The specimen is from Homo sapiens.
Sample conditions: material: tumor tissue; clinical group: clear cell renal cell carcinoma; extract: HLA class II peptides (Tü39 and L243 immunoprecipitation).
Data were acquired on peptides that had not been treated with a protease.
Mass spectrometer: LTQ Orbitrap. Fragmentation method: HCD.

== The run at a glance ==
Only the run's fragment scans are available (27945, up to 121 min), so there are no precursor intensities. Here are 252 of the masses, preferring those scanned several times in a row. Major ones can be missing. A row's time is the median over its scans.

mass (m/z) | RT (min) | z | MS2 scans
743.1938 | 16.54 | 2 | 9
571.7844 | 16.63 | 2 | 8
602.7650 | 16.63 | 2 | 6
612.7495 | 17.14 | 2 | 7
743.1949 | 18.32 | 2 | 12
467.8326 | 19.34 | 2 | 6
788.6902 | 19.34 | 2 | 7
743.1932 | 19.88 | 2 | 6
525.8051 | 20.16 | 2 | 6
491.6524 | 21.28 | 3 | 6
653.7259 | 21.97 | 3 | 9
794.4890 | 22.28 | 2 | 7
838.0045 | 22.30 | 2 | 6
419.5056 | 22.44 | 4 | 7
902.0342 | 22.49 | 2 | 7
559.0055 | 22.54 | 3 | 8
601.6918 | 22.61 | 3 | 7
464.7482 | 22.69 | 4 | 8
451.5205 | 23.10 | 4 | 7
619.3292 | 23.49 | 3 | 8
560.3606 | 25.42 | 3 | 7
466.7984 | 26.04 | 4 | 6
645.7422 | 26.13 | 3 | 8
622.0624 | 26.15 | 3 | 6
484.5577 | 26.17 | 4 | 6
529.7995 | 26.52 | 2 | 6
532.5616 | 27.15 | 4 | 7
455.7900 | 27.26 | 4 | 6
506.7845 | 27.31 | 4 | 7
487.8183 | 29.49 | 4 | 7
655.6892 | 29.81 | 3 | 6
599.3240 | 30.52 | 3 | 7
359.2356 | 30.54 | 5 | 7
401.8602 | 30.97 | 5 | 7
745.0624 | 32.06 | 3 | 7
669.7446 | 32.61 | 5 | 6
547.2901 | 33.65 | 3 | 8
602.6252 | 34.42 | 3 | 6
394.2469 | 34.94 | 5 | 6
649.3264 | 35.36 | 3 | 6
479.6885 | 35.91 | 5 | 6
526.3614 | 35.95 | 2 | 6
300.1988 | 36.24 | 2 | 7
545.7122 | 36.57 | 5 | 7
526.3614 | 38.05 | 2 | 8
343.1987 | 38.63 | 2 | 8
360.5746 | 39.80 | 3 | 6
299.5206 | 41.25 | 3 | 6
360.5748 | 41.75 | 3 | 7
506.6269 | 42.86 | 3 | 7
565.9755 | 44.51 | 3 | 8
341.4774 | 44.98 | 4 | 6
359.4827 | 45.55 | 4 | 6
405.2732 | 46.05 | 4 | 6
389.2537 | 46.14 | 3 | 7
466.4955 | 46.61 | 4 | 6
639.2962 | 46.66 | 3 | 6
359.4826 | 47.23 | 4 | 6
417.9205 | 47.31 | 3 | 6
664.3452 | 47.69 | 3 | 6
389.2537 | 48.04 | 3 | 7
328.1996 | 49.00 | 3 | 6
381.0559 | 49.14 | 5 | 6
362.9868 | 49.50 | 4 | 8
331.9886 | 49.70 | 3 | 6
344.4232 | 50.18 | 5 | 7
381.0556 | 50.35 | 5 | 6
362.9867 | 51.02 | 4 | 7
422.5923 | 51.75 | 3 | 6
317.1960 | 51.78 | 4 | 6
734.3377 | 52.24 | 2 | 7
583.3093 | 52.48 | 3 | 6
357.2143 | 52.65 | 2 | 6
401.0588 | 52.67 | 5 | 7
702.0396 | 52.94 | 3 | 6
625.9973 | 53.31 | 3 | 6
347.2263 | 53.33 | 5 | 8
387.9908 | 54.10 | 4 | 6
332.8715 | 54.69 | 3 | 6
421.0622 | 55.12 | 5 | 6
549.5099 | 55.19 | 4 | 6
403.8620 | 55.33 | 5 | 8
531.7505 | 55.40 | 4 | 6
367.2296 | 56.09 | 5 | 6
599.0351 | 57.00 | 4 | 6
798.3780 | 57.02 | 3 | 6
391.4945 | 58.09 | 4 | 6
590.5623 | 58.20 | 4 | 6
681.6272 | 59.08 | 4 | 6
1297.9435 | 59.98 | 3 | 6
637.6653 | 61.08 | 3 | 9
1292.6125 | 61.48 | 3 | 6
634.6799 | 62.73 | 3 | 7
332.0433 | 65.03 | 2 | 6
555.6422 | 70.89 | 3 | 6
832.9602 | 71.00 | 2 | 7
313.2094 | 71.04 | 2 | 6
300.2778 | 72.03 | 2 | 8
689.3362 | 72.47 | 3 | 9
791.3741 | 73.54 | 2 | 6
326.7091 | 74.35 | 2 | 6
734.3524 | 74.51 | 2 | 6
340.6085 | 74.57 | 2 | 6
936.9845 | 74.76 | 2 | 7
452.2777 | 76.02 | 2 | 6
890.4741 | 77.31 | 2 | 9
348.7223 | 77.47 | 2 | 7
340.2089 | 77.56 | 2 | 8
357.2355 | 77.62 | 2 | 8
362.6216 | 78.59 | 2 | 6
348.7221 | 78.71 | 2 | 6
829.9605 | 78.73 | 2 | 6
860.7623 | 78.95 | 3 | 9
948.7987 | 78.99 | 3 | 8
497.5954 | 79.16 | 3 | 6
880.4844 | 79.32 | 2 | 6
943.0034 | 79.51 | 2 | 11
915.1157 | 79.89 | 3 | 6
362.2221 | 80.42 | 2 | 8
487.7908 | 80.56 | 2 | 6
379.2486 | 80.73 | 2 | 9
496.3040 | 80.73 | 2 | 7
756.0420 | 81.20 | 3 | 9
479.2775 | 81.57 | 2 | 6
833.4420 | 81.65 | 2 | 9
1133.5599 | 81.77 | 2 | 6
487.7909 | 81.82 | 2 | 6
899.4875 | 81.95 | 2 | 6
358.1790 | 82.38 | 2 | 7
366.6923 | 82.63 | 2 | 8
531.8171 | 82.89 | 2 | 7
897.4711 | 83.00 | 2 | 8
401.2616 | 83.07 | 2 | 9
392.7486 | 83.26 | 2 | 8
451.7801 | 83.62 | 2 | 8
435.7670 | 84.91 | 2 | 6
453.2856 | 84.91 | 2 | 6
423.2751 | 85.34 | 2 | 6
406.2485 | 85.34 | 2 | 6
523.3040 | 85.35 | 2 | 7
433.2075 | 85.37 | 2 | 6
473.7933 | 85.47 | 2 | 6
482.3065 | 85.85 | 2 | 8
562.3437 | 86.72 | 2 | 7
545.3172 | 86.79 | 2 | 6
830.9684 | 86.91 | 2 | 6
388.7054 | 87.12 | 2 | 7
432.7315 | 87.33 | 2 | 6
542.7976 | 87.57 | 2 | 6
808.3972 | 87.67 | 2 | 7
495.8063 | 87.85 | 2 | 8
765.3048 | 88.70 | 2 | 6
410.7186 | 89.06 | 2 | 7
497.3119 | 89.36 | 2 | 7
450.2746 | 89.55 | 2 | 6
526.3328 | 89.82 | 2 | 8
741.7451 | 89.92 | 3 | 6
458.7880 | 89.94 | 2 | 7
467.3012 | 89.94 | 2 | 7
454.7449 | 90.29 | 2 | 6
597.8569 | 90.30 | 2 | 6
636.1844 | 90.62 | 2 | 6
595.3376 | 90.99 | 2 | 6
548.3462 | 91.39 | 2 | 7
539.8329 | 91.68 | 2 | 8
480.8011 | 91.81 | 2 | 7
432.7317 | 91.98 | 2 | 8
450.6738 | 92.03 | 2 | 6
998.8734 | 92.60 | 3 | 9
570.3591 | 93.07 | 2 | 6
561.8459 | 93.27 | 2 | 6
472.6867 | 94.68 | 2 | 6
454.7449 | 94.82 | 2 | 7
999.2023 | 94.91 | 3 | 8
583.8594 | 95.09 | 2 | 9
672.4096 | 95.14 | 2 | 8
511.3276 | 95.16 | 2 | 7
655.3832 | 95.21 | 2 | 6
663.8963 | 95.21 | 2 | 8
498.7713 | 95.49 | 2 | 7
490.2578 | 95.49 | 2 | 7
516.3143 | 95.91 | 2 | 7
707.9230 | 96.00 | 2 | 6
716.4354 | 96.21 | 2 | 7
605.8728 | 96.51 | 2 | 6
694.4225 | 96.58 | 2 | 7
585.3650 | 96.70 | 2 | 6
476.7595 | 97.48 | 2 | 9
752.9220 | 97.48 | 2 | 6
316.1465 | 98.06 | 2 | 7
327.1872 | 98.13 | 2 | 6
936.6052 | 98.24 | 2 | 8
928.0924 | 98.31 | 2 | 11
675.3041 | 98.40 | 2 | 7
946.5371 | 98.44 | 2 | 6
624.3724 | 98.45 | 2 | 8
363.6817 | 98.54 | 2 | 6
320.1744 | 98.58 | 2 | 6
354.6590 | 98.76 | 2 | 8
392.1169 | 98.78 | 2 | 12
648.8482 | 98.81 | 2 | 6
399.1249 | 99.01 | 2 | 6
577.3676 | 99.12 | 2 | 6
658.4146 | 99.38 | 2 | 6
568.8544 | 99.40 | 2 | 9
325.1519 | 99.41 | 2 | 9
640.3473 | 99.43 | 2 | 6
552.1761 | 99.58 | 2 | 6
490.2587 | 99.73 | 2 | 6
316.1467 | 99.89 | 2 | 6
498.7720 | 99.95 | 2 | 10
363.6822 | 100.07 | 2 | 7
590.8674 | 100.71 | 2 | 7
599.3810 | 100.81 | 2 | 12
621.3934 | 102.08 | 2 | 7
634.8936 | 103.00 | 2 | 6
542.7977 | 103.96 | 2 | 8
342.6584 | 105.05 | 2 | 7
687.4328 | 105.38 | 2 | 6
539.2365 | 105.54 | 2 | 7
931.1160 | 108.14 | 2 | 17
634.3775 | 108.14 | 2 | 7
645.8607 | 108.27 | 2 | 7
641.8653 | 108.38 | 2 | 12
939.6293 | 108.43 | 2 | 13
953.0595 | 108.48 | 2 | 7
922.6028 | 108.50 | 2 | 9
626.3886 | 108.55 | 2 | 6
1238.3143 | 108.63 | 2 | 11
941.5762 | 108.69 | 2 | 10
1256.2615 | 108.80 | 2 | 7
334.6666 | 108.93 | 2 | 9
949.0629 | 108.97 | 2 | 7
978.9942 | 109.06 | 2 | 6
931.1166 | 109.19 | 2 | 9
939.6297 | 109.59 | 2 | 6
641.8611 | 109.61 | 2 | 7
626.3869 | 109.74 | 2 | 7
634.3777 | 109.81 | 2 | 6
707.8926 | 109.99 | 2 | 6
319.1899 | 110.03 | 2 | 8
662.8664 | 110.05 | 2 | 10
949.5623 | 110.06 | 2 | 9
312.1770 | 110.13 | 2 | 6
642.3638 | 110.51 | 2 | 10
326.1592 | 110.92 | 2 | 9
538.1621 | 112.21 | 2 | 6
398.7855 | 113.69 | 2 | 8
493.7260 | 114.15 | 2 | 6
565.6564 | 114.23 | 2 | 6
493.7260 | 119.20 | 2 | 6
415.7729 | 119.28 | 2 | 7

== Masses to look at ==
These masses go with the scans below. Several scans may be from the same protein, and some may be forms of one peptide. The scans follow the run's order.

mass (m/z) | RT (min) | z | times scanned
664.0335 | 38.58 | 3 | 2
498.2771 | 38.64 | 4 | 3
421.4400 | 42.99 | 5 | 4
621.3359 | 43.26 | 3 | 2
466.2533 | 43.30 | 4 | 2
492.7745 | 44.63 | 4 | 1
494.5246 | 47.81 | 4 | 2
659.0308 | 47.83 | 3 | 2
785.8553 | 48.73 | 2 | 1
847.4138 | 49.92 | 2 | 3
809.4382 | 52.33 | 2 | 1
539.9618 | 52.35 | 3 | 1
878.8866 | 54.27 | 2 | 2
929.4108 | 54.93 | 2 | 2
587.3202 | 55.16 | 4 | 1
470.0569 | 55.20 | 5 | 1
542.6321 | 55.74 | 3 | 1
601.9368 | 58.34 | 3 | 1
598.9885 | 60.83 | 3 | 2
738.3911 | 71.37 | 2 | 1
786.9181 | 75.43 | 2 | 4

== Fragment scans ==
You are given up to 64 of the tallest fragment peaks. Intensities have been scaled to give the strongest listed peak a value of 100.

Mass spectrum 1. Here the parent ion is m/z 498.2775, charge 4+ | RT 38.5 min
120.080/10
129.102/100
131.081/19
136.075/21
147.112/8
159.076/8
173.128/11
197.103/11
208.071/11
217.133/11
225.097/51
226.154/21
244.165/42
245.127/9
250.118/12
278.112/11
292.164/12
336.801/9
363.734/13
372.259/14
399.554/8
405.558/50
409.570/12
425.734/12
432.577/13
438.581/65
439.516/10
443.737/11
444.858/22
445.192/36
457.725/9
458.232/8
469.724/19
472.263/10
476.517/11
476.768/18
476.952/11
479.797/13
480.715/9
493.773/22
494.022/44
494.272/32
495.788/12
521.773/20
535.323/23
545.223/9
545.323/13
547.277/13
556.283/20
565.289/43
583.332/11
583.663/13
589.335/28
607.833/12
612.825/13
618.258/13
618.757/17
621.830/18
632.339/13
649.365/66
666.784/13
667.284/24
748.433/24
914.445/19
Peaks accounted for:
y1 +K 147.112
y2 +P 244.165
y3 +K 372.259
y4 +Y 535.323
y5 +N 649.365
y6 +V 748.433
y14^3 589.335
y15^4 +H 476.517
b2 +SH 225.097
b7 914.445
b7^2 457.725
b8^2 +K 521.773
b9^2 +S 565.289
b10^2 +I 621.830
y1-18 129.102
y2-18 226.154
y5-17 632.339
b9-18^2 556.283
b10-18^2 612.825
a2 197.103
precursor-18^4 493.773
precursor-17^4 494.022
imm. Y 136.075
y15^4 M+1 476.768
precursor-17^4 M+1 494.272
Peptide call: SHLRQYEKSIVNYKPK
Conf.: high, 99%
Source protein: Alpha-actinin-1 (ACTN1, P12814)

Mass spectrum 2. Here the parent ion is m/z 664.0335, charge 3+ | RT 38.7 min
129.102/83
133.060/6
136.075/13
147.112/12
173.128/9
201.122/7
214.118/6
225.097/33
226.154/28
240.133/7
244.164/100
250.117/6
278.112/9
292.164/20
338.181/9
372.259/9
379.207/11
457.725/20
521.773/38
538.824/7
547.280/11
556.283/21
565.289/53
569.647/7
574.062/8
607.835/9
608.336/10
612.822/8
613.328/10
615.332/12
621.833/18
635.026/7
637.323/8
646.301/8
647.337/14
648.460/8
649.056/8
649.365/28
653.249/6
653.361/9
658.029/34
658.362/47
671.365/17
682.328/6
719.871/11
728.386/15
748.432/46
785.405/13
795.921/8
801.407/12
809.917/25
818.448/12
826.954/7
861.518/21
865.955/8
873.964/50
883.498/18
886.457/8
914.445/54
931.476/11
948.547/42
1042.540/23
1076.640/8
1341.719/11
The same neutral mass as scan 1, at another charge and at about the same time. The peaks in common include scan 1's b8^2, b9^2, b10^2, y1, y2, y3, y5 and y6.
Peaks accounted for:
y1 +K 147.112
y2 +P 244.164
y3 +K 372.259
y5 +NY 649.365
y6 +V 748.432
y7 +I 861.518
y8 +S 948.547
y9 +K 1076.640
y9^2 538.824
y13^2 826.954
y14^2 +L 883.498
b2 +SH 225.097
b3 +L 338.181
b6 +RQY 785.405
b7 +E 914.445
b7^2 457.725
b8 +K 1042.540
b8^2 521.773
b9^2 +S 565.289
b10^2 +I 621.833
b11 +V 1341.719
b11^2 671.365
b12^2 +N 728.386
b13^2 +Y 809.917
b14^2 +K 873.964
y1-18 129.102
y2-18 226.154
y13-17^2 818.448
b9-18^2 556.283
b10-18^2 612.822
b12-17^2 719.871
b13-17^2 801.407
precursor-18^3 658.029
precursor-17^3 658.362
SI-28 internal 173.128
SI internal 201.122
VN internal 214.118
NY-28 internal 250.117
NY internal 278.112
YK internal 292.164
imm. Y 136.075
b10-18^2 M+1 613.328
Peptide call: SHLRQYEKSIVNYKPK
Conf.: high, 99%
Source protein: Alpha-actinin-1 (ACTN1, P12814)

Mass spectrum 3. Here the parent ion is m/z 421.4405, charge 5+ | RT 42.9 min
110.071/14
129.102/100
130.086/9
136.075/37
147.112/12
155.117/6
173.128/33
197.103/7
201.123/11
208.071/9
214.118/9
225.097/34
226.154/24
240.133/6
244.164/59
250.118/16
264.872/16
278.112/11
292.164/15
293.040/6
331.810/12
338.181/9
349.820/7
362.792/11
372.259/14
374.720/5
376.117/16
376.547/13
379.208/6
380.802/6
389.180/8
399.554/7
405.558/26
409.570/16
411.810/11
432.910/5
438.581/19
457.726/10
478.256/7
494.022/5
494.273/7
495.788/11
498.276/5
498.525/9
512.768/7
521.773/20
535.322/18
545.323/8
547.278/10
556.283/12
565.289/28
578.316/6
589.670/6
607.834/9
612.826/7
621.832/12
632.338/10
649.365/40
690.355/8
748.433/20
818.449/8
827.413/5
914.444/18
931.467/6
Compared with scan 1, this peptide measures about 113.09 Da heavier. Recurring here: that scan's y1, y2, y3, y4, y5 and y6. Shifted by that mass, divided by the ion's charge: that scan's b2 to 338.181 (b3 here), b8^2 to 578.316 (b9^2 here), b9^2 to 621.832 (b10^2 here).
Peaks accounted for:
y1 +K 147.112
y2 +P 244.164
y3 +K 372.259
y4 +Y 535.322
y5 +N 649.365
y6 +V 748.433
y6^2 374.720
b2 +LS 201.123
b3 +H 338.181
b9^2 578.316
b10^2 +S 621.832
y1-18 129.102
y1-17 130.086
y2-18 226.154
y5-17 632.338
y13-17^2 818.449
b10-18^2 612.826
a2 173.128
imm. H 110.071
imm. Y 136.075
Peptide call: LSHLRQYEKSIVNYKPK
Conf.: high, 99%
Source protein: Alpha-actinin-1 (ACTN1, P12814)

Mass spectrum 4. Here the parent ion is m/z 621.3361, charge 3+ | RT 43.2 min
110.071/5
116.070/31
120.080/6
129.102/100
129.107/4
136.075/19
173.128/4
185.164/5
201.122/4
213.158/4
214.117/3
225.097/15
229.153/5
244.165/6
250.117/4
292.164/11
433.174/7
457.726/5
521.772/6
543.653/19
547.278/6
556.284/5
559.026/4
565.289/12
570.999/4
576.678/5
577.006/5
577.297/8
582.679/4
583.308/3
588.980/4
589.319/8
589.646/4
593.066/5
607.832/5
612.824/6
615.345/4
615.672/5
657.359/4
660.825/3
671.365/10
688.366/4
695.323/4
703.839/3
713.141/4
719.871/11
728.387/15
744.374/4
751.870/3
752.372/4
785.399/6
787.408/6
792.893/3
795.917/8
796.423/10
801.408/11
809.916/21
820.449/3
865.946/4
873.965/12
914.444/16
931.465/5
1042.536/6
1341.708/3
Compared with scan 2, this peptide measures about 128.09 Da lighter. Shared peaks include scan 2's b7^2, b8, b8^2, b9^2, b11^2, b12^2, b13^2 and b14^2. Moved by the same mass: that scan's y2 to 116.070 (y1 here), y3 to 244.165 (y2 here), y8 to 820.449 (y7 here).
Peaks accounted for:
y1 +P 116.070
y2 +K 244.165
y7 820.449
b2 +SH 225.097
b6 785.399
b7 +E 914.444
b7^2 457.726
b8 +K 1042.536
b8^2 521.772
b9^2 +S 565.289
b11^2 +IV 671.365
b12^2 +N 728.387
b13^2 +Y 809.916
b14^2 +K 873.965
b9-18^2 556.284
b10-18^2 612.824
b12-17^2 719.871
b13-17^2 801.408
SI-28 internal 173.128
IV-28 internal 185.164
SI internal 201.122
IV internal 213.158
VN internal 214.117
YK internal 292.164
imm. H 110.071
imm. Y 136.075
Peptide call: SHLRQYEKSIVNYKP
Conf.: high, 99%
Source protein: Alpha-actinin-1 (ACTN1, P12814)

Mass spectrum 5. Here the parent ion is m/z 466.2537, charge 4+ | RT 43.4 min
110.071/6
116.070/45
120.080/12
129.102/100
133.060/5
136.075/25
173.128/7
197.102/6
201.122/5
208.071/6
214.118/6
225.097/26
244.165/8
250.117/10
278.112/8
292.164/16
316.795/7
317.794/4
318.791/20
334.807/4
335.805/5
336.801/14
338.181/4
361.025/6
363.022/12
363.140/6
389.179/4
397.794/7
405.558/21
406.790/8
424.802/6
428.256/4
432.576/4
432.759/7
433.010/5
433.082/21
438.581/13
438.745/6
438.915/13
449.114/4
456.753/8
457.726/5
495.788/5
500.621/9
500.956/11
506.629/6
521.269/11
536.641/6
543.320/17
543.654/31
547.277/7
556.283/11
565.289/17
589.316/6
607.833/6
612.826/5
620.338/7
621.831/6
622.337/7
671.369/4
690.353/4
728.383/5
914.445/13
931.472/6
Same neutral mass as scan 4, in a different charge state and at about the same time. Recurring here: scan 4's b2, b7, b7^2, b9^2, b11^2, b12^2, y1 and y2.
Peaks accounted for:
y1 +P 116.070
y2 +K 244.165
y4 +NY 521.269
y5 +V 620.338
b2 +SH 225.097
b3 +L 338.181
b5 +RQ 622.337
b7 +YE 914.445
b7^2 457.726
b9^2 +KS 565.289
b10^2 +I 621.831
b11^2 +V 671.369
b12^2 +N 728.383
b9-18^2 556.283
b10-18^2 612.826
a2 197.102
imm. H 110.071
imm. Y 136.075
Peptide call: SHLRQYEKSIVNYKP
Conf.: high, 99%
Source protein: Alpha-actinin-1 (ACTN1, P12814)

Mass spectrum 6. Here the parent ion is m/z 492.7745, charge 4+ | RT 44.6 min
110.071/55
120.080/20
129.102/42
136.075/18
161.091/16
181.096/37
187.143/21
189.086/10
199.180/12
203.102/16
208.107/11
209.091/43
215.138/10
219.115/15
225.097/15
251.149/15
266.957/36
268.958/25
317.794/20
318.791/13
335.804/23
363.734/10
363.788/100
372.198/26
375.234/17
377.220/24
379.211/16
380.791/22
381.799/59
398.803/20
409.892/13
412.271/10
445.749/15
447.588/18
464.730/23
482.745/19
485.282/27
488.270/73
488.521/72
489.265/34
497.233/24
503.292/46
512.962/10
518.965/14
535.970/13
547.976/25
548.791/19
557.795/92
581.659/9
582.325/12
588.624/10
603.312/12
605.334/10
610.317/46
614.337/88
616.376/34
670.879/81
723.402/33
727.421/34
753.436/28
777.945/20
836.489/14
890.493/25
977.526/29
Peaks accounted for:
y3 +ISR 375.234
y4 +Q 503.292
y5 +L 616.376
y6 +H 753.436
y6^2 377.220
y7 +H 890.493
y7^2 445.749
y8 +S 977.526
y8^2 489.265
y9^2 +H 557.795
y9^3 372.198
y10^2 +L 614.337
y10^3 409.892
y11^2 +I 670.879
y11^3 447.588
y12^2 +I 727.421
y12^3 485.282
y13^2 +T 777.945
y13^3 518.965
y14^3 +S 547.976
y15^3 +T 581.659
y9-18^2 548.791
y10-18^2 605.334
b2-18 208.107
b2-17 209.091
b5-18 497.233
b6-18 610.317
b7-18 723.402
b8-18 836.489
precursor-18^4 488.270
precursor-17^4 488.521
TS-28 internal 161.091
TI-28 internal 187.143
TS internal 189.086
TI internal 215.138
HS internal 225.097
LH internal 251.149
imm. H 110.071
Peptide call: QPTSTIILHSHHLQISR
Conf.: high, 99%
Source protein: Endoplasmic reticulum aminopeptidase 1 (ERAP1, Q9NZ08)

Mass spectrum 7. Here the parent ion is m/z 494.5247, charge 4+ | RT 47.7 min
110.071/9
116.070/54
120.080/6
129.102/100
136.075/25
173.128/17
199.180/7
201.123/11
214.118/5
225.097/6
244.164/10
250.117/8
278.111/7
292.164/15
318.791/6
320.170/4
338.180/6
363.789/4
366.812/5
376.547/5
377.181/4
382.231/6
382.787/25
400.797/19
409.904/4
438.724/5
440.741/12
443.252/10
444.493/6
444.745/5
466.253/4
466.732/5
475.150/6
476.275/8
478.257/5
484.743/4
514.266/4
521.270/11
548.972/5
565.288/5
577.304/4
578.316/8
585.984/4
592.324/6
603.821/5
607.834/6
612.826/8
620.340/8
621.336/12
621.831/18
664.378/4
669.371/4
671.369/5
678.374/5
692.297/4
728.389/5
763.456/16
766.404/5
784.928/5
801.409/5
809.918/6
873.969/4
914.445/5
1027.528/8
Against scan 4, this peptide measures about 113.08 Da heavier. Recurring here: that scan's y1 and y2. Shifted by that mass, divided by the ion's charge: that scan's b2 to 338.180 (b3 here), b7 to 1027.528 (b8 here), b7^2 to 514.266 (b8^2 here), b8^2 to 578.316 (b9^2 here), b9^2 to 621.831 (b10^2 here).
Peaks accounted for:
y1 +P 116.070
y2 +K 244.164
y4 +NY 521.270
y5 +V 620.340
y14^3 592.324
y14^4 444.493
y15^3 +S 621.336
y15^4 466.253
b2 +LS 201.123
b3 +H 338.180
b8 1027.528
b8^2 514.266
b9^2 +K 578.316
b10^2 +S 621.831
b11^2 +I 678.374
b13^2 +VN 784.928
b3-18 320.170
b7-18^2 440.741
b10-18^2 612.826
b11-18^2 669.371
a2 173.128
VNY internal 377.181
imm. H 110.071
imm. Y 136.075
y14^4 M+1 444.745
Peptide call: LSHLRQYEKSIVNYKP
Conf.: high, 99%
Source protein: Alpha-actinin-1 (ACTN1, P12814)

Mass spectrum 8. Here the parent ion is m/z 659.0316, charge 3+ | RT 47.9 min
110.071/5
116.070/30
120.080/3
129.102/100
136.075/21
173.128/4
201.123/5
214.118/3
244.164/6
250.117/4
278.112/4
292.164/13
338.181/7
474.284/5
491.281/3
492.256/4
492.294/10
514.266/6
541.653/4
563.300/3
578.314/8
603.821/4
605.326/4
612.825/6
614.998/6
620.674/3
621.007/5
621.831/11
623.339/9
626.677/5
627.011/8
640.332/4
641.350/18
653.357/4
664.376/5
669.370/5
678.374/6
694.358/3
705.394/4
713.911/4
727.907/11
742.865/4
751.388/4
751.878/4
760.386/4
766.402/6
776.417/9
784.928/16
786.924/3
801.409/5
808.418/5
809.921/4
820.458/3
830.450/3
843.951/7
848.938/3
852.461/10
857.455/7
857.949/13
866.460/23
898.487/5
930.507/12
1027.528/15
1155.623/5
The same neutral mass as scan 7, at another charge and at about the same time. Shared peaks include scan 7's b8, b8^2, b9^2, b10^2, b11^2, b13^2, y1 and y2.
Peaks accounted for:
y1 +P 116.070
y2 +K 244.164
y7 820.458
b2 +LS 201.123
b3 +H 338.181
b7 898.487
b8 +E 1027.528
b8^2 514.266
b9 +K 1155.623
b9^2 578.314
b10^2 +S 621.831
b11^2 +I 678.374
b12^2 +V 727.907
b13^2 +N 784.928
b14^2 +Y 866.460
b15^2 +K 930.507
b10-18^2 612.825
b11-18^2 669.370
b13-17^2 776.417
b14-18^2 857.455
b14-17^2 857.949
a2 173.128
precursor-17^3 653.357
VN internal 214.118
NY-28 internal 250.117
NY internal 278.112
YK internal 292.164
imm. H 110.071
imm. Y 136.075
Peptide call: LSHLRQYEKSIVNYKP
Conf.: high, 99%
Source protein: Alpha-actinin-1 (ACTN1, P12814)

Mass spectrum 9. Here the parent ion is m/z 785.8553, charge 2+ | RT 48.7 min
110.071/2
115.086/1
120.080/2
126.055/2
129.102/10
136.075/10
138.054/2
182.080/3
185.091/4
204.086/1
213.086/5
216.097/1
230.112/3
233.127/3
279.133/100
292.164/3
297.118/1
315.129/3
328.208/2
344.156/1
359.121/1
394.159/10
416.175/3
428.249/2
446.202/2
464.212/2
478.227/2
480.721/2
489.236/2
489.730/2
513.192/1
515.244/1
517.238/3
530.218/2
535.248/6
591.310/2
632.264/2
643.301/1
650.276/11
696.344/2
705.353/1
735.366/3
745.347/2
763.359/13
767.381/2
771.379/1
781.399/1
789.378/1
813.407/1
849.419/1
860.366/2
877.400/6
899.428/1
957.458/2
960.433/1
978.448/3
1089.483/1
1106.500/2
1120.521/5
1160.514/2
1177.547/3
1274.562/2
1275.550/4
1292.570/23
Peaks accounted for:
y1 +Y 182.080
y2 +P 279.133
y3 +D 394.159
b4 464.212
b5 +A 535.248
b6 +D 650.276
b7 +I 763.359
b8 +N 877.400
b9 +T 978.448
b9^2 489.730
b10 +Q 1106.500
b11 +A 1177.547
b12 +D 1292.570
b4-18 446.202
b5-18 517.238
b6-18 632.264
b7-18 745.347
b9-18 960.433
b9-18^2 480.721
b10-17 1089.483
b11-17 1160.514
b12-18 1274.562
b12-17 1275.550
a7 735.366
DP-28 internal 185.091
DP internal 213.086
NT internal 216.097
TQ internal 230.112
YK internal 292.164
QAD internal 315.129
NTQ internal 344.156
TQAD internal 416.175
KADI internal 428.249
DYKA internal 478.227
imm. Y 136.075
Peptide call: GDYKADINTQADPY
Conf.: high, 99%
Source protein: SLAM family member 5 (CD84, Q9UIB8)

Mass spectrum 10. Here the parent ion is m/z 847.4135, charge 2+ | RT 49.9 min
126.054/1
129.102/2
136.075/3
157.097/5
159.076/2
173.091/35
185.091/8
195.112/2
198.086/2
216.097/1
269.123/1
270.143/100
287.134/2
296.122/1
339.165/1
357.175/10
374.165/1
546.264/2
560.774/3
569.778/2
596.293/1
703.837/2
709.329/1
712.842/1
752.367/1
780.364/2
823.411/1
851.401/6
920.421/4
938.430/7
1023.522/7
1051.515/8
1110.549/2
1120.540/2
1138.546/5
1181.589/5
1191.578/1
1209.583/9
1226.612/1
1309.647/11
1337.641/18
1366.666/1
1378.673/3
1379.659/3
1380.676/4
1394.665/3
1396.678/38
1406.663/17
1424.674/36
Peaks accounted for:
y2 +PG 173.091
y3 +P 270.143
y4 +S 357.175
b4 546.264
b5 +Y 709.329
b6 +A 780.364
b7 +A 851.401
b8 +S 938.430
b9 +I 1051.515
b10 +S 1138.546
b10^2 569.778
b11 +A 1209.583
b12 +Q 1337.641
b13 +S 1424.674
b13^2 712.842
y4-18 339.165
b8-18 920.421
b10-18 1120.540
b10-18^2 560.774
b11-18 1191.578
b11-18^2 596.293
b13-18 1406.663
b13-18^2 703.837
b14-18^2 752.367
a7 823.411
a9 1023.522
a10 1110.549
a11 1181.589
a12 1309.647
a13 1396.678
SP-28 internal 157.097
AS internal 159.076
SP internal 185.091
PP internal 195.112
QS-18 internal 198.086
QS internal 216.097
SAQ-18 internal 269.123
SAQ internal 287.134
SAQS internal 374.165
imm. Y 136.075
Peptide call: YPREYAASISAQSPPG
Conf.: high, 99%
Source protein: Protocadherin-16 (DCHS1, Q96JQ0)

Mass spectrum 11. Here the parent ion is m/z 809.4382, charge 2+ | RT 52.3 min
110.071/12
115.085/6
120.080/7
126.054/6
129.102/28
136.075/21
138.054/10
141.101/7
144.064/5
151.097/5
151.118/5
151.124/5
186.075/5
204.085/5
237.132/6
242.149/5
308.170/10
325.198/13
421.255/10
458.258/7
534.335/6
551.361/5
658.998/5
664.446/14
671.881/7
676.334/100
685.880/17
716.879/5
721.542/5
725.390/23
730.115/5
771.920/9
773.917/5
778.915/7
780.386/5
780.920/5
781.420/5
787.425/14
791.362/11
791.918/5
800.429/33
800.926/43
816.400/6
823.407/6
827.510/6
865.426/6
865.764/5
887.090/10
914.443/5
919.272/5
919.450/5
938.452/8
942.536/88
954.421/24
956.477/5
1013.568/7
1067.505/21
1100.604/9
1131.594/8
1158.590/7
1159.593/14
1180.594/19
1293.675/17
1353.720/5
Peaks accounted for:
y7 676.334
y8 +D 791.362
y9 +Y 954.421
y10 +I 1067.505
y11 +L 1180.594
y12 +L 1293.675
y13^2 +R 725.390
y14^2 +P 773.917
b3 +APR 325.198
b5 +LL 551.361
b6 +I 664.446
b7 +Y 827.510
b8 +D 942.536
b9 +A 1013.568
b10 +S 1100.604
b12^2 +NR 685.880
b14^2 +AT 771.920
y13-17^2 716.879
b3-17 308.170
b4-17 421.255
b5-17 534.335
b12-17 1353.720
a2 141.101
precursor-18^2 800.429
precursor-17^2 800.926
imm. Y 136.075
Peptide call: APRLLIYDASNRATG
Conf.: high, 99%
Source protein: Immunoglobulin kappa variable 3D-11 (IGKV3D-11, A0A0A0MRZ8) (or a close relative)

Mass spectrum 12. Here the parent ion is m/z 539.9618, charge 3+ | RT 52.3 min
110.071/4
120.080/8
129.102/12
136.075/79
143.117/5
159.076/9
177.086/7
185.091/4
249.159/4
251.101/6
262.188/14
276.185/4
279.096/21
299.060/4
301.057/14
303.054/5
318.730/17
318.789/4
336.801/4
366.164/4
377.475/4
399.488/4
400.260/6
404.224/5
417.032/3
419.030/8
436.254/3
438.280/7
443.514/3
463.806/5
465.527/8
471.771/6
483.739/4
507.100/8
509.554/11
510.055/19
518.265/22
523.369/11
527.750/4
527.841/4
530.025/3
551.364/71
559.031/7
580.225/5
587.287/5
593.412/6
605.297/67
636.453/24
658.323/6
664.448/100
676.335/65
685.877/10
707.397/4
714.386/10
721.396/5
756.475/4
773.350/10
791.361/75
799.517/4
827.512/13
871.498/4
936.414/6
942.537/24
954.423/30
The same neutral mass as scan 11, at another charge and at about the same time. The peaks in common include that scan's b5, b6, b7, b8, b12^2, y7, y8 and y9.
Peaks accounted for:
y2 +TG 177.086
y4 +RA 404.224
y5 +N 518.265
y6 +S 605.297
y7 +A 676.335
y8 +D 791.361
y9 +Y 954.423
b4 438.280
b5 +L 551.364
b5^2 276.185
b6 +I 664.448
b7 +Y 827.512
b8 +D 942.537
b8^2 471.771
b12^2 685.877
b13^2 +A 721.396
y2-18 159.076
y6-18 587.287
y7-18 658.323
y8-18 773.350
y9-18 936.414
a5 523.369
a6 636.453
a7 799.517
YD-28 internal 251.101
YD internal 279.096
PRLLI internal 593.412
PRLLIY internal 756.475
imm. Y 136.075
Peptide call: APRLLIYDASNRATG
Conf.: high, 99%
Source protein: Immunoglobulin kappa variable 3D-11 (IGKV3D-11, A0A0A0MRZ8) (or a close relative)

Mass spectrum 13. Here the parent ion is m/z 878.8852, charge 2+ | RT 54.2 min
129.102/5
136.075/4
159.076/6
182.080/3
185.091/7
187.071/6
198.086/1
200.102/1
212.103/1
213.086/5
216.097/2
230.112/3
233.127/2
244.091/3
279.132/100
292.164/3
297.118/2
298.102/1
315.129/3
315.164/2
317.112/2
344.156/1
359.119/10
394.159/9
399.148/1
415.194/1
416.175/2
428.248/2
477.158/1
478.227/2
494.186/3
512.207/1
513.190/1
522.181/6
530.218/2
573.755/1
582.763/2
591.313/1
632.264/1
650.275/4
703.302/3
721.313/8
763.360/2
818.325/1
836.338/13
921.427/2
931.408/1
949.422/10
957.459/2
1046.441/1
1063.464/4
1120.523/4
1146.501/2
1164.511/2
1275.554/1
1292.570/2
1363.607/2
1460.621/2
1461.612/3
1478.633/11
Relative to scan 9, the neutral mass is about 186.06 Da heavier. Shared peaks include that scan's y1, y2 and y3. Shifted by that mass: scan 9's b4 to 650.275 (b6 here), b5 to 721.313 (b7 here), b6 to 836.338 (b8 here), b7 to 949.422 (b9 here), b8 to 1063.464 (b10 here).
Peaks accounted for:
y1 +Y 182.080
y2 +P 279.132
y3 +D 394.159
y8 921.427
b2 +DA 187.071
b3 +G 244.091
b4 +D 359.119
b5 +Y 522.181
b6 +K 650.275
b7 +A 721.313
b8 +D 836.338
b9 +I 949.422
b10 +N 1063.464
b11 +T 1164.511
b11^2 582.763
b12 +Q 1292.570
b13 +A 1363.607
b14 +D 1478.633
b6-18 632.264
b7-18 703.302
b8-18 818.325
b9-18 931.408
b10-17 1046.441
b11-18 1146.501
b11-18^2 573.755
b12-17 1275.554
b14-18 1460.621
b14-17 1461.612
a2 159.076
a3 216.097
a5 494.186
DP-28 internal 185.091
QA internal 200.102
TQ-18 internal 212.103
DP internal 213.086
TQ internal 230.112
YK internal 292.164
QAD internal 315.129
KAD internal 315.164
NTQ internal 344.156
NTQA internal 415.194
TQAD internal 416.175
KADI internal 428.248
DYKA internal 478.227
imm. Y 136.075
Peptide call: DAGDYKADINTQADPY
Conf.: high, 99%
Source protein: SLAM family member 5 (CD84, Q9UIB8)

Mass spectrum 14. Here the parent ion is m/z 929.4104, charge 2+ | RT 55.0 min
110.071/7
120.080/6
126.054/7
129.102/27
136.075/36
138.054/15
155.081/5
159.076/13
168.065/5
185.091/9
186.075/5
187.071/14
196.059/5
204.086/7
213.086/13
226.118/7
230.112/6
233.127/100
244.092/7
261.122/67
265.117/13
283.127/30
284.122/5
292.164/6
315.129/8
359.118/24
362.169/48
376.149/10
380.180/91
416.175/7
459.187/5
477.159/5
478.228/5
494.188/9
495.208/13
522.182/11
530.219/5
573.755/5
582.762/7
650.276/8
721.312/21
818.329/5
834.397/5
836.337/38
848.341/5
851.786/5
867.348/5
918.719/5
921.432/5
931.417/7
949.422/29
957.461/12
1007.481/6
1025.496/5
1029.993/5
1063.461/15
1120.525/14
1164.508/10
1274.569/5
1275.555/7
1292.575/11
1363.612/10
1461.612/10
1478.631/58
Compared with scan 13, the neutral mass is about 101.05 Da heavier. Recurring here: that scan's b8, b9, b10, b11, b11^2, b12, b13 and b14. Shifted by that mass: that scan's y1 to 283.127 (y2 here), y2 to 380.180 (y3 here), y3 to 495.208 (y4 here).
Peaks accounted for:
y2 +YT 283.127
y3 +P 380.180
y4 +D 495.208
b2 +DA 187.071
b3 +G 244.092
b4 +D 359.118
b5 +Y 522.182
b6 +K 650.276
b7 +A 721.312
b8 +D 836.337
b9 +I 949.422
b10 +N 1063.461
b11 +T 1164.508
b11^2 582.762
b12 +Q 1292.575
b13 +A 1363.612
b14 +D 1478.631
y2-18 265.117
y3-18 362.169
b8-18 818.329
b9-18 931.417
b11-18^2 573.755
b12-18 1274.569
b12-17 1275.555
b14-17 1461.612
a2 159.076
a5 494.188
a9 921.432
DP-28 internal 185.091
DP internal 213.086
TQ internal 230.112
PY-28 internal 233.127
PY internal 261.122
ADP internal 284.122
YK internal 292.164
QAD internal 315.129
DPY internal 376.149
TQAD internal 416.175
DYKA internal 478.228
imm. Y 136.075
Peptide call: DAGDYKADINTQADPYT
Conf.: high, 99%
Source protein: SLAM family member 5 (CD84, Q9UIB8)

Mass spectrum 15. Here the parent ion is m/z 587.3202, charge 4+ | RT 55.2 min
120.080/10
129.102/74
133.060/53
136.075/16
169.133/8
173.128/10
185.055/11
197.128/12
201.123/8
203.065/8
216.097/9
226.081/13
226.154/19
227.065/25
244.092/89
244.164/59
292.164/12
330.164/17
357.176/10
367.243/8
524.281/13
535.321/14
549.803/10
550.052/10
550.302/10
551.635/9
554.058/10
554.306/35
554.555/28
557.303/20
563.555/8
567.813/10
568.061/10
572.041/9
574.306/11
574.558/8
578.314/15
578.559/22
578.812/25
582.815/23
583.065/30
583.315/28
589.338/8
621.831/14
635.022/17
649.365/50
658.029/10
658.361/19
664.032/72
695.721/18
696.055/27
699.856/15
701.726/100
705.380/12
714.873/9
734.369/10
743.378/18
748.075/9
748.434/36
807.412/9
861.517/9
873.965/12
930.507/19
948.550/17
Against scan 3, this peptide measures about 243.09 Da heavier. Shared peaks include scan 3's y2, y4, y5 and y6. Moved by the same mass, divided by the ion's charge: that scan's b9^2 to 699.856 (b11^2 here), b10^2 to 743.378 (b12^2 here).
Peaks accounted for:
y2 +PK 244.164
y4 +YK 535.321
y5 +N 649.365
y6 +V 748.434
y7 +I 861.517
y8 +S 948.550
y13^3 551.635
y14^3 +L 589.338
y15^3 +H 635.022
y16^3 +S 664.032
y17^3 +L 701.726
b2 +DQ 244.092
b3 +L 357.176
b11^2 699.856
b12^2 +S 743.378
y1-18 129.102
y2-18 226.154
b2-18 226.081
b2-17 227.065
b12-18^2 734.369
a2 216.097
precursor-18^4 582.815
precursor-17^4 583.065
LS-28 internal 173.128
LS internal 201.123
YK internal 292.164
imm. Y 136.075
precursor-17^4 M+1 583.315
Peptide call: DQLSHLRQYEKSIVNYKPK
Conf.: high, 99%
Source protein: Alpha-actinin-1 (ACTN1, P12814)

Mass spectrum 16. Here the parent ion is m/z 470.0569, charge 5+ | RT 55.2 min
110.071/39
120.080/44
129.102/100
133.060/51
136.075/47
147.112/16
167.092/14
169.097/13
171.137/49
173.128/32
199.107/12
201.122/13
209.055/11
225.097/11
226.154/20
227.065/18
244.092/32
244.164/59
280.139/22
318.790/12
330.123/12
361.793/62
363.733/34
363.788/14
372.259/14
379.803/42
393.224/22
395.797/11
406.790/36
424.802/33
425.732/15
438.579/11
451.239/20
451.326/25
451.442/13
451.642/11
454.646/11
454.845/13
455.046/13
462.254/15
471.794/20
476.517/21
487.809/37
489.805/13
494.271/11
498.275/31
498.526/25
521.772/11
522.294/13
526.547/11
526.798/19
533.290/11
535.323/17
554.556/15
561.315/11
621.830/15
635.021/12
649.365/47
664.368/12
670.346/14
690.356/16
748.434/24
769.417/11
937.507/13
The same neutral mass as scan 15, at another charge and at about the same time. The peaks in common include scan 15's b2, y2, y4, y5, y6 and y15^3.
Peaks accounted for:
y1 +K 147.112
y2 +P 244.164
y3 +K 372.259
y4 +Y 535.323
y5 +N 649.365
y6 +V 748.434
y15^3 635.021
b2 +DQ 244.092
b7^2 425.732
y1-18 129.102
y2-18 226.154
b2-17 227.065
LRQY internal 561.315
imm. H 110.071
imm. Y 136.075
Peptide call: DQLSHLRQYEKSIVNYKPK
Conf.: high, 99%
Source protein: Alpha-actinin-1 (ACTN1, P12814)

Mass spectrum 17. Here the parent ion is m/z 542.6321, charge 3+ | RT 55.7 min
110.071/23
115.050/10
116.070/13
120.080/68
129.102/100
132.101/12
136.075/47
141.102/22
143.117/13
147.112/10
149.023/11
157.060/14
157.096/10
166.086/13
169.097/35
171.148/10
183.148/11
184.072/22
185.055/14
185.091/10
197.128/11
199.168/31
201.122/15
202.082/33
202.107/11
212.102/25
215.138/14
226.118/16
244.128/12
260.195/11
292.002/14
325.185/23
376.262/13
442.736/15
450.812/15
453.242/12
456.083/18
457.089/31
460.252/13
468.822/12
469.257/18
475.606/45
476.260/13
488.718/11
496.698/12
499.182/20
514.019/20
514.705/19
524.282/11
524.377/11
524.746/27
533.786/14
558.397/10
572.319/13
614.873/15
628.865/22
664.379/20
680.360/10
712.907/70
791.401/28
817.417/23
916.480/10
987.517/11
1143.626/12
Peaks accounted for:
y1 +K 147.112
y2 +L 260.195
y5 +KGL 558.397
y10 1143.626
y10^2 572.319
y11^2 +L 628.865
y12^2 +A 664.379
y13^2 +P 712.907
y13^3 475.606
b2 +SN 202.082
y1-18 129.102
b2-18 184.072
b2-17 185.055
Peptide call: SNPALNDNLEKGLLK
Conf.: high, 99%
Source protein: Chloride intracellular channel protein 1 (CLIC1, O00299)

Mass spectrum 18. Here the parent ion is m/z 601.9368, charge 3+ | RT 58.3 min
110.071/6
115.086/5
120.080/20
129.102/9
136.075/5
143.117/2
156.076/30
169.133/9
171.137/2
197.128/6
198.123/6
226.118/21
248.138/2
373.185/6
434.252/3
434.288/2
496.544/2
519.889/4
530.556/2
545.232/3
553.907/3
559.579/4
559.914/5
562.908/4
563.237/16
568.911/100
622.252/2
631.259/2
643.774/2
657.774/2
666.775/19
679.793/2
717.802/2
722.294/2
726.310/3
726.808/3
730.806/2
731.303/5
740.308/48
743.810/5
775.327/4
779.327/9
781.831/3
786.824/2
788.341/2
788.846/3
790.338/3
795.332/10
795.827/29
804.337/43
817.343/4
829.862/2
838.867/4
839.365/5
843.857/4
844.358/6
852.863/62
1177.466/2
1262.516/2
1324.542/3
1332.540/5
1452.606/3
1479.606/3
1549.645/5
Peaks accounted for:
y15^2 817.343
y15^3 545.232
y16^2 +A 852.863
y16^3 568.911
b14 1452.606
b14^2 726.808
b15 +P 1549.645
b15^2 775.327
b16^2 +H 843.857
y14-18^2 743.810
b14-18^2 717.802
a2 143.117
imm. H 110.071
imm. F 120.080
b16^2 M+1 844.358
Peptide call: VAECQPGTGQCFCKPHV
Conf.: medium, 65%
Other possibilities: anything else - very low, 35%
Source protein: Laminin subunit alpha-5 (LAMA5, O15230), if the peptide is right

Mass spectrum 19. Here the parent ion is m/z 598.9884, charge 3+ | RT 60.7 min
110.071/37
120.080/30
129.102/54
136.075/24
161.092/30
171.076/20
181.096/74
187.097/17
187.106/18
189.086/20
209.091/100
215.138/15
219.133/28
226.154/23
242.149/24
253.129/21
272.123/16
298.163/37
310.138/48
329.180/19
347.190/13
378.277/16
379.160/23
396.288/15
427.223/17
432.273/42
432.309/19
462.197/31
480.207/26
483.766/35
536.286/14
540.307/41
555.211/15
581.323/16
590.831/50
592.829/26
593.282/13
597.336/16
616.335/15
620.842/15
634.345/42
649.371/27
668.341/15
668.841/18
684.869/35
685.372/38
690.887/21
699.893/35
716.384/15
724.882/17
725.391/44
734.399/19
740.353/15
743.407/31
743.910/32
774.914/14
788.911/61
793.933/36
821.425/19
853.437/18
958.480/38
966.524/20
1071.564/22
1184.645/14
Peaks accounted for:
y2 +IS 219.133
y3 +Q 347.190
y5 +HL 597.336
y7 +SH 821.425
y8 +H 958.480
y9 +L 1071.564
y9^2 536.286
y10 +I 1184.645
y10^2 592.829
y11^2 +I 649.371
y12^2 +T 699.893
y13^2 +S 743.407
y14^2 +T 793.933
b2 +[Gln->pyro-Glu]-QP 209.091
b3 +T 310.138
b12^2 668.341
b13^2 +L 724.882
b14^2 +Q 788.911
y3-18 329.180
y6-18 716.384
y12-18^2 690.887
b4-18 379.160
b5-18 480.207
a2 181.096
TS-28 internal 161.092
TS-18 internal 171.076
TS internal 189.086
TI internal 215.138
LQ internal 242.149
imm. H 110.071
b12^2 M+1 668.841
y13^2 M+1 743.910
Peptide call: [Gln->pyro-Glu]-QPTSTIILHSHHLQIS
Conf.: high, 99%
Source protein: Endoplasmic reticulum aminopeptidase 1 (ERAP1, Q9NZ08)

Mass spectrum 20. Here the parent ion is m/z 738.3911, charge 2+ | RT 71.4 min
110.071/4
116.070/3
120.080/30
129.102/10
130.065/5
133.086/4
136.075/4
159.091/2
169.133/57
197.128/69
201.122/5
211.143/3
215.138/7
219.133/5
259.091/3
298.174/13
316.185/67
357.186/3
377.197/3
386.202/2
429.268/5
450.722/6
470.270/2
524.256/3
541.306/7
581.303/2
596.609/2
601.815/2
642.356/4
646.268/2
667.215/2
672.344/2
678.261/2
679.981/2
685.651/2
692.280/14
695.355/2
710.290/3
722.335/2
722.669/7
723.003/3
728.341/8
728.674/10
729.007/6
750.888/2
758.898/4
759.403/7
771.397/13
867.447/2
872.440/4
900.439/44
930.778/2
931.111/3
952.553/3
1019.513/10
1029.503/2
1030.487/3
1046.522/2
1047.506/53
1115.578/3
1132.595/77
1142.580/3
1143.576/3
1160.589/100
Peaks accounted for:
y2 +VT 219.133
y3 +P 316.185
y4 +L 429.268
b3 +RAE 357.186
b4 +L 470.270
b5 +A 541.306
b6 +T 642.356
b7 +E 771.397
b7^2 386.202
b8 +E 900.439
b8^2 450.722
b9 +F 1047.506
b9^2 524.256
b10 +L 1160.589
y2-18 201.122
y3-18 298.174
b7-18^2 377.197
b9-18 1029.503
b9-17 1030.487
b10-18 1142.580
a8 872.440
a9 1019.513
a10 1132.595
PV-28 internal 169.133
PV internal 197.128
LP internal 211.143
EE internal 259.091
imm. F 120.080
b10-18 M+1 1143.576
Peptide call: RAELATEEFLPVT
Conf.: high, 99%
Source protein: 26S proteasome non-ATPase regulatory subunit 2 (PSMD2, Q13200)

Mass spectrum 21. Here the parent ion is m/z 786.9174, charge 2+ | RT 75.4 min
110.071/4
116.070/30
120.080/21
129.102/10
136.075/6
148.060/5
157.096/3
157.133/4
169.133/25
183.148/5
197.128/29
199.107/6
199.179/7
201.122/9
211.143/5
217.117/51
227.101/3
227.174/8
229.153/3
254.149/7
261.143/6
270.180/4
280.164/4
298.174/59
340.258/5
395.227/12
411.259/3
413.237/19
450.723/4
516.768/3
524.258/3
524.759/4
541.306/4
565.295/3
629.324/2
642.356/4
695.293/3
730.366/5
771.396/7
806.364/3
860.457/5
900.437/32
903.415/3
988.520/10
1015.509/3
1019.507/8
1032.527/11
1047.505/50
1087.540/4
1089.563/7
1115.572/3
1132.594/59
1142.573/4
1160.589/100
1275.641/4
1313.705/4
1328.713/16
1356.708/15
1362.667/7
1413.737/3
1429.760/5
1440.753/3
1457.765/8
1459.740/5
Compared with scan 20, the neutral mass is about 97.05 Da heavier. Recurring here: that scan's b5, b6, b7, b8, b8^2, b9, b9^2 and b10. Moved by the same mass: scan 20's y3 to 413.237 (y4 here).
Peaks accounted for:
y1 +P 116.070
y2 +T 217.117
y4 +PV 413.237
y9 1032.527
b5 541.306
b6 +T 642.356
b7 +E 771.396
b8 +E 900.437
b8^2 450.723
b9 +F 1047.505
b9^2 524.258
b10 +L 1160.589
b11^2 +P 629.324
b12 +V 1356.708
b13 +T 1457.765
y2-18 199.107
y3-18 298.174
y4-18 395.227
b10-18 1142.573
a9 1019.507
a10 1132.594
a12 1328.713
a13 1429.760
PV-28 internal 169.133
LP-28 internal 183.148
PV internal 197.128
VT internal 201.122
LP internal 211.143
LPVT internal 411.259
imm. F 120.080
b9^2 M+1 524.759
Peptide call: RAELATEEFLPVTP
Conf.: high, 99%
Source protein: 26S proteasome non-ATPase regulatory subunit 2 (PSMD2, Q13200)

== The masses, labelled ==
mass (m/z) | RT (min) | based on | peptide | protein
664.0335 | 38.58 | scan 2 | SHLRQYEKSIVNYKPK | ACTN1
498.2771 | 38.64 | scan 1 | SHLRQYEKSIVNYKPK | ACTN1
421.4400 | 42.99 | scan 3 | LSHLRQYEKSIVNYKPK | ACTN1
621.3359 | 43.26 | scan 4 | SHLRQYEKSIVNYKP | ACTN1
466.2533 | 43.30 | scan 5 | SHLRQYEKSIVNYKP | ACTN1
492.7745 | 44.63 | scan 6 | QPTSTIILHSHHLQISR | ERAP1
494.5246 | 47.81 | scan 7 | LSHLRQYEKSIVNYKP | ACTN1
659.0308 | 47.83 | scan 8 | LSHLRQYEKSIVNYKP | ACTN1
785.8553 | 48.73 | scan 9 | GDYKADINTQADPY | CD84
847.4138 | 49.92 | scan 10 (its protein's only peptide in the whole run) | YPREYAASISAQSPPG | DCHS1 (rests on one peptide)
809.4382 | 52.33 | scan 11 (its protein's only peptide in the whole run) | APRLLIYDASNRATG | IGKV3D-11 (or a close relative) (rests on one peptide)
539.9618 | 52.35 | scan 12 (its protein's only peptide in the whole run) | APRLLIYDASNRATG | IGKV3D-11 (or a close relative) (rests on one peptide)
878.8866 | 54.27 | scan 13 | DAGDYKADINTQADPY | CD84
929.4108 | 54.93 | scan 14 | DAGDYKADINTQADPYT | CD84
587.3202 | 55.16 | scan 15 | DQLSHLRQYEKSIVNYKPK | ACTN1
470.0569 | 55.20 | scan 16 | DQLSHLRQYEKSIVNYKPK | ACTN1
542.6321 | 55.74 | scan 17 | SNPALNDNLEKGLLK | CLIC1
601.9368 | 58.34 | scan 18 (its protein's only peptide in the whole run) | VAECQPGTGQCFCKPHV (uncertain) | LAMA5, if the peptide is right (rests on one peptide)
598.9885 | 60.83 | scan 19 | [Gln->pyro-Glu]-QPTSTIILHSHHLQIS | ERAP1
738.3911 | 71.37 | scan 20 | RAELATEEFLPVT | PSMD2
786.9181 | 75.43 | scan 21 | RAELATEEFLPVTP | PSMD2

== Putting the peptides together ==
- Scans 1, 2, 3, 4, 5, 7, 8, 15 and 16: 5 peptides of Alpha-actinin-1 (ACTN1, P12814). These scans cover residues 666-684 of its 892 residues.
- Scans 6 and 19: 2 peptides of Endoplasmic reticulum aminopeptidase 1 (ERAP1, Q9NZ08). These scans cover residues 88-104 of its 941 residues.
- Scans 9, 13 and 14: 3 peptides of SLAM family member 5 (CD84, Q9UIB8). These scans cover residues 103-119 of its 345 residues.
- Scans 20 and 21: 2 peptides of 26S proteasome non-ATPase regulatory subunit 2 (PSMD2, Q13200). These scans cover residues 879-892 of its 908 residues.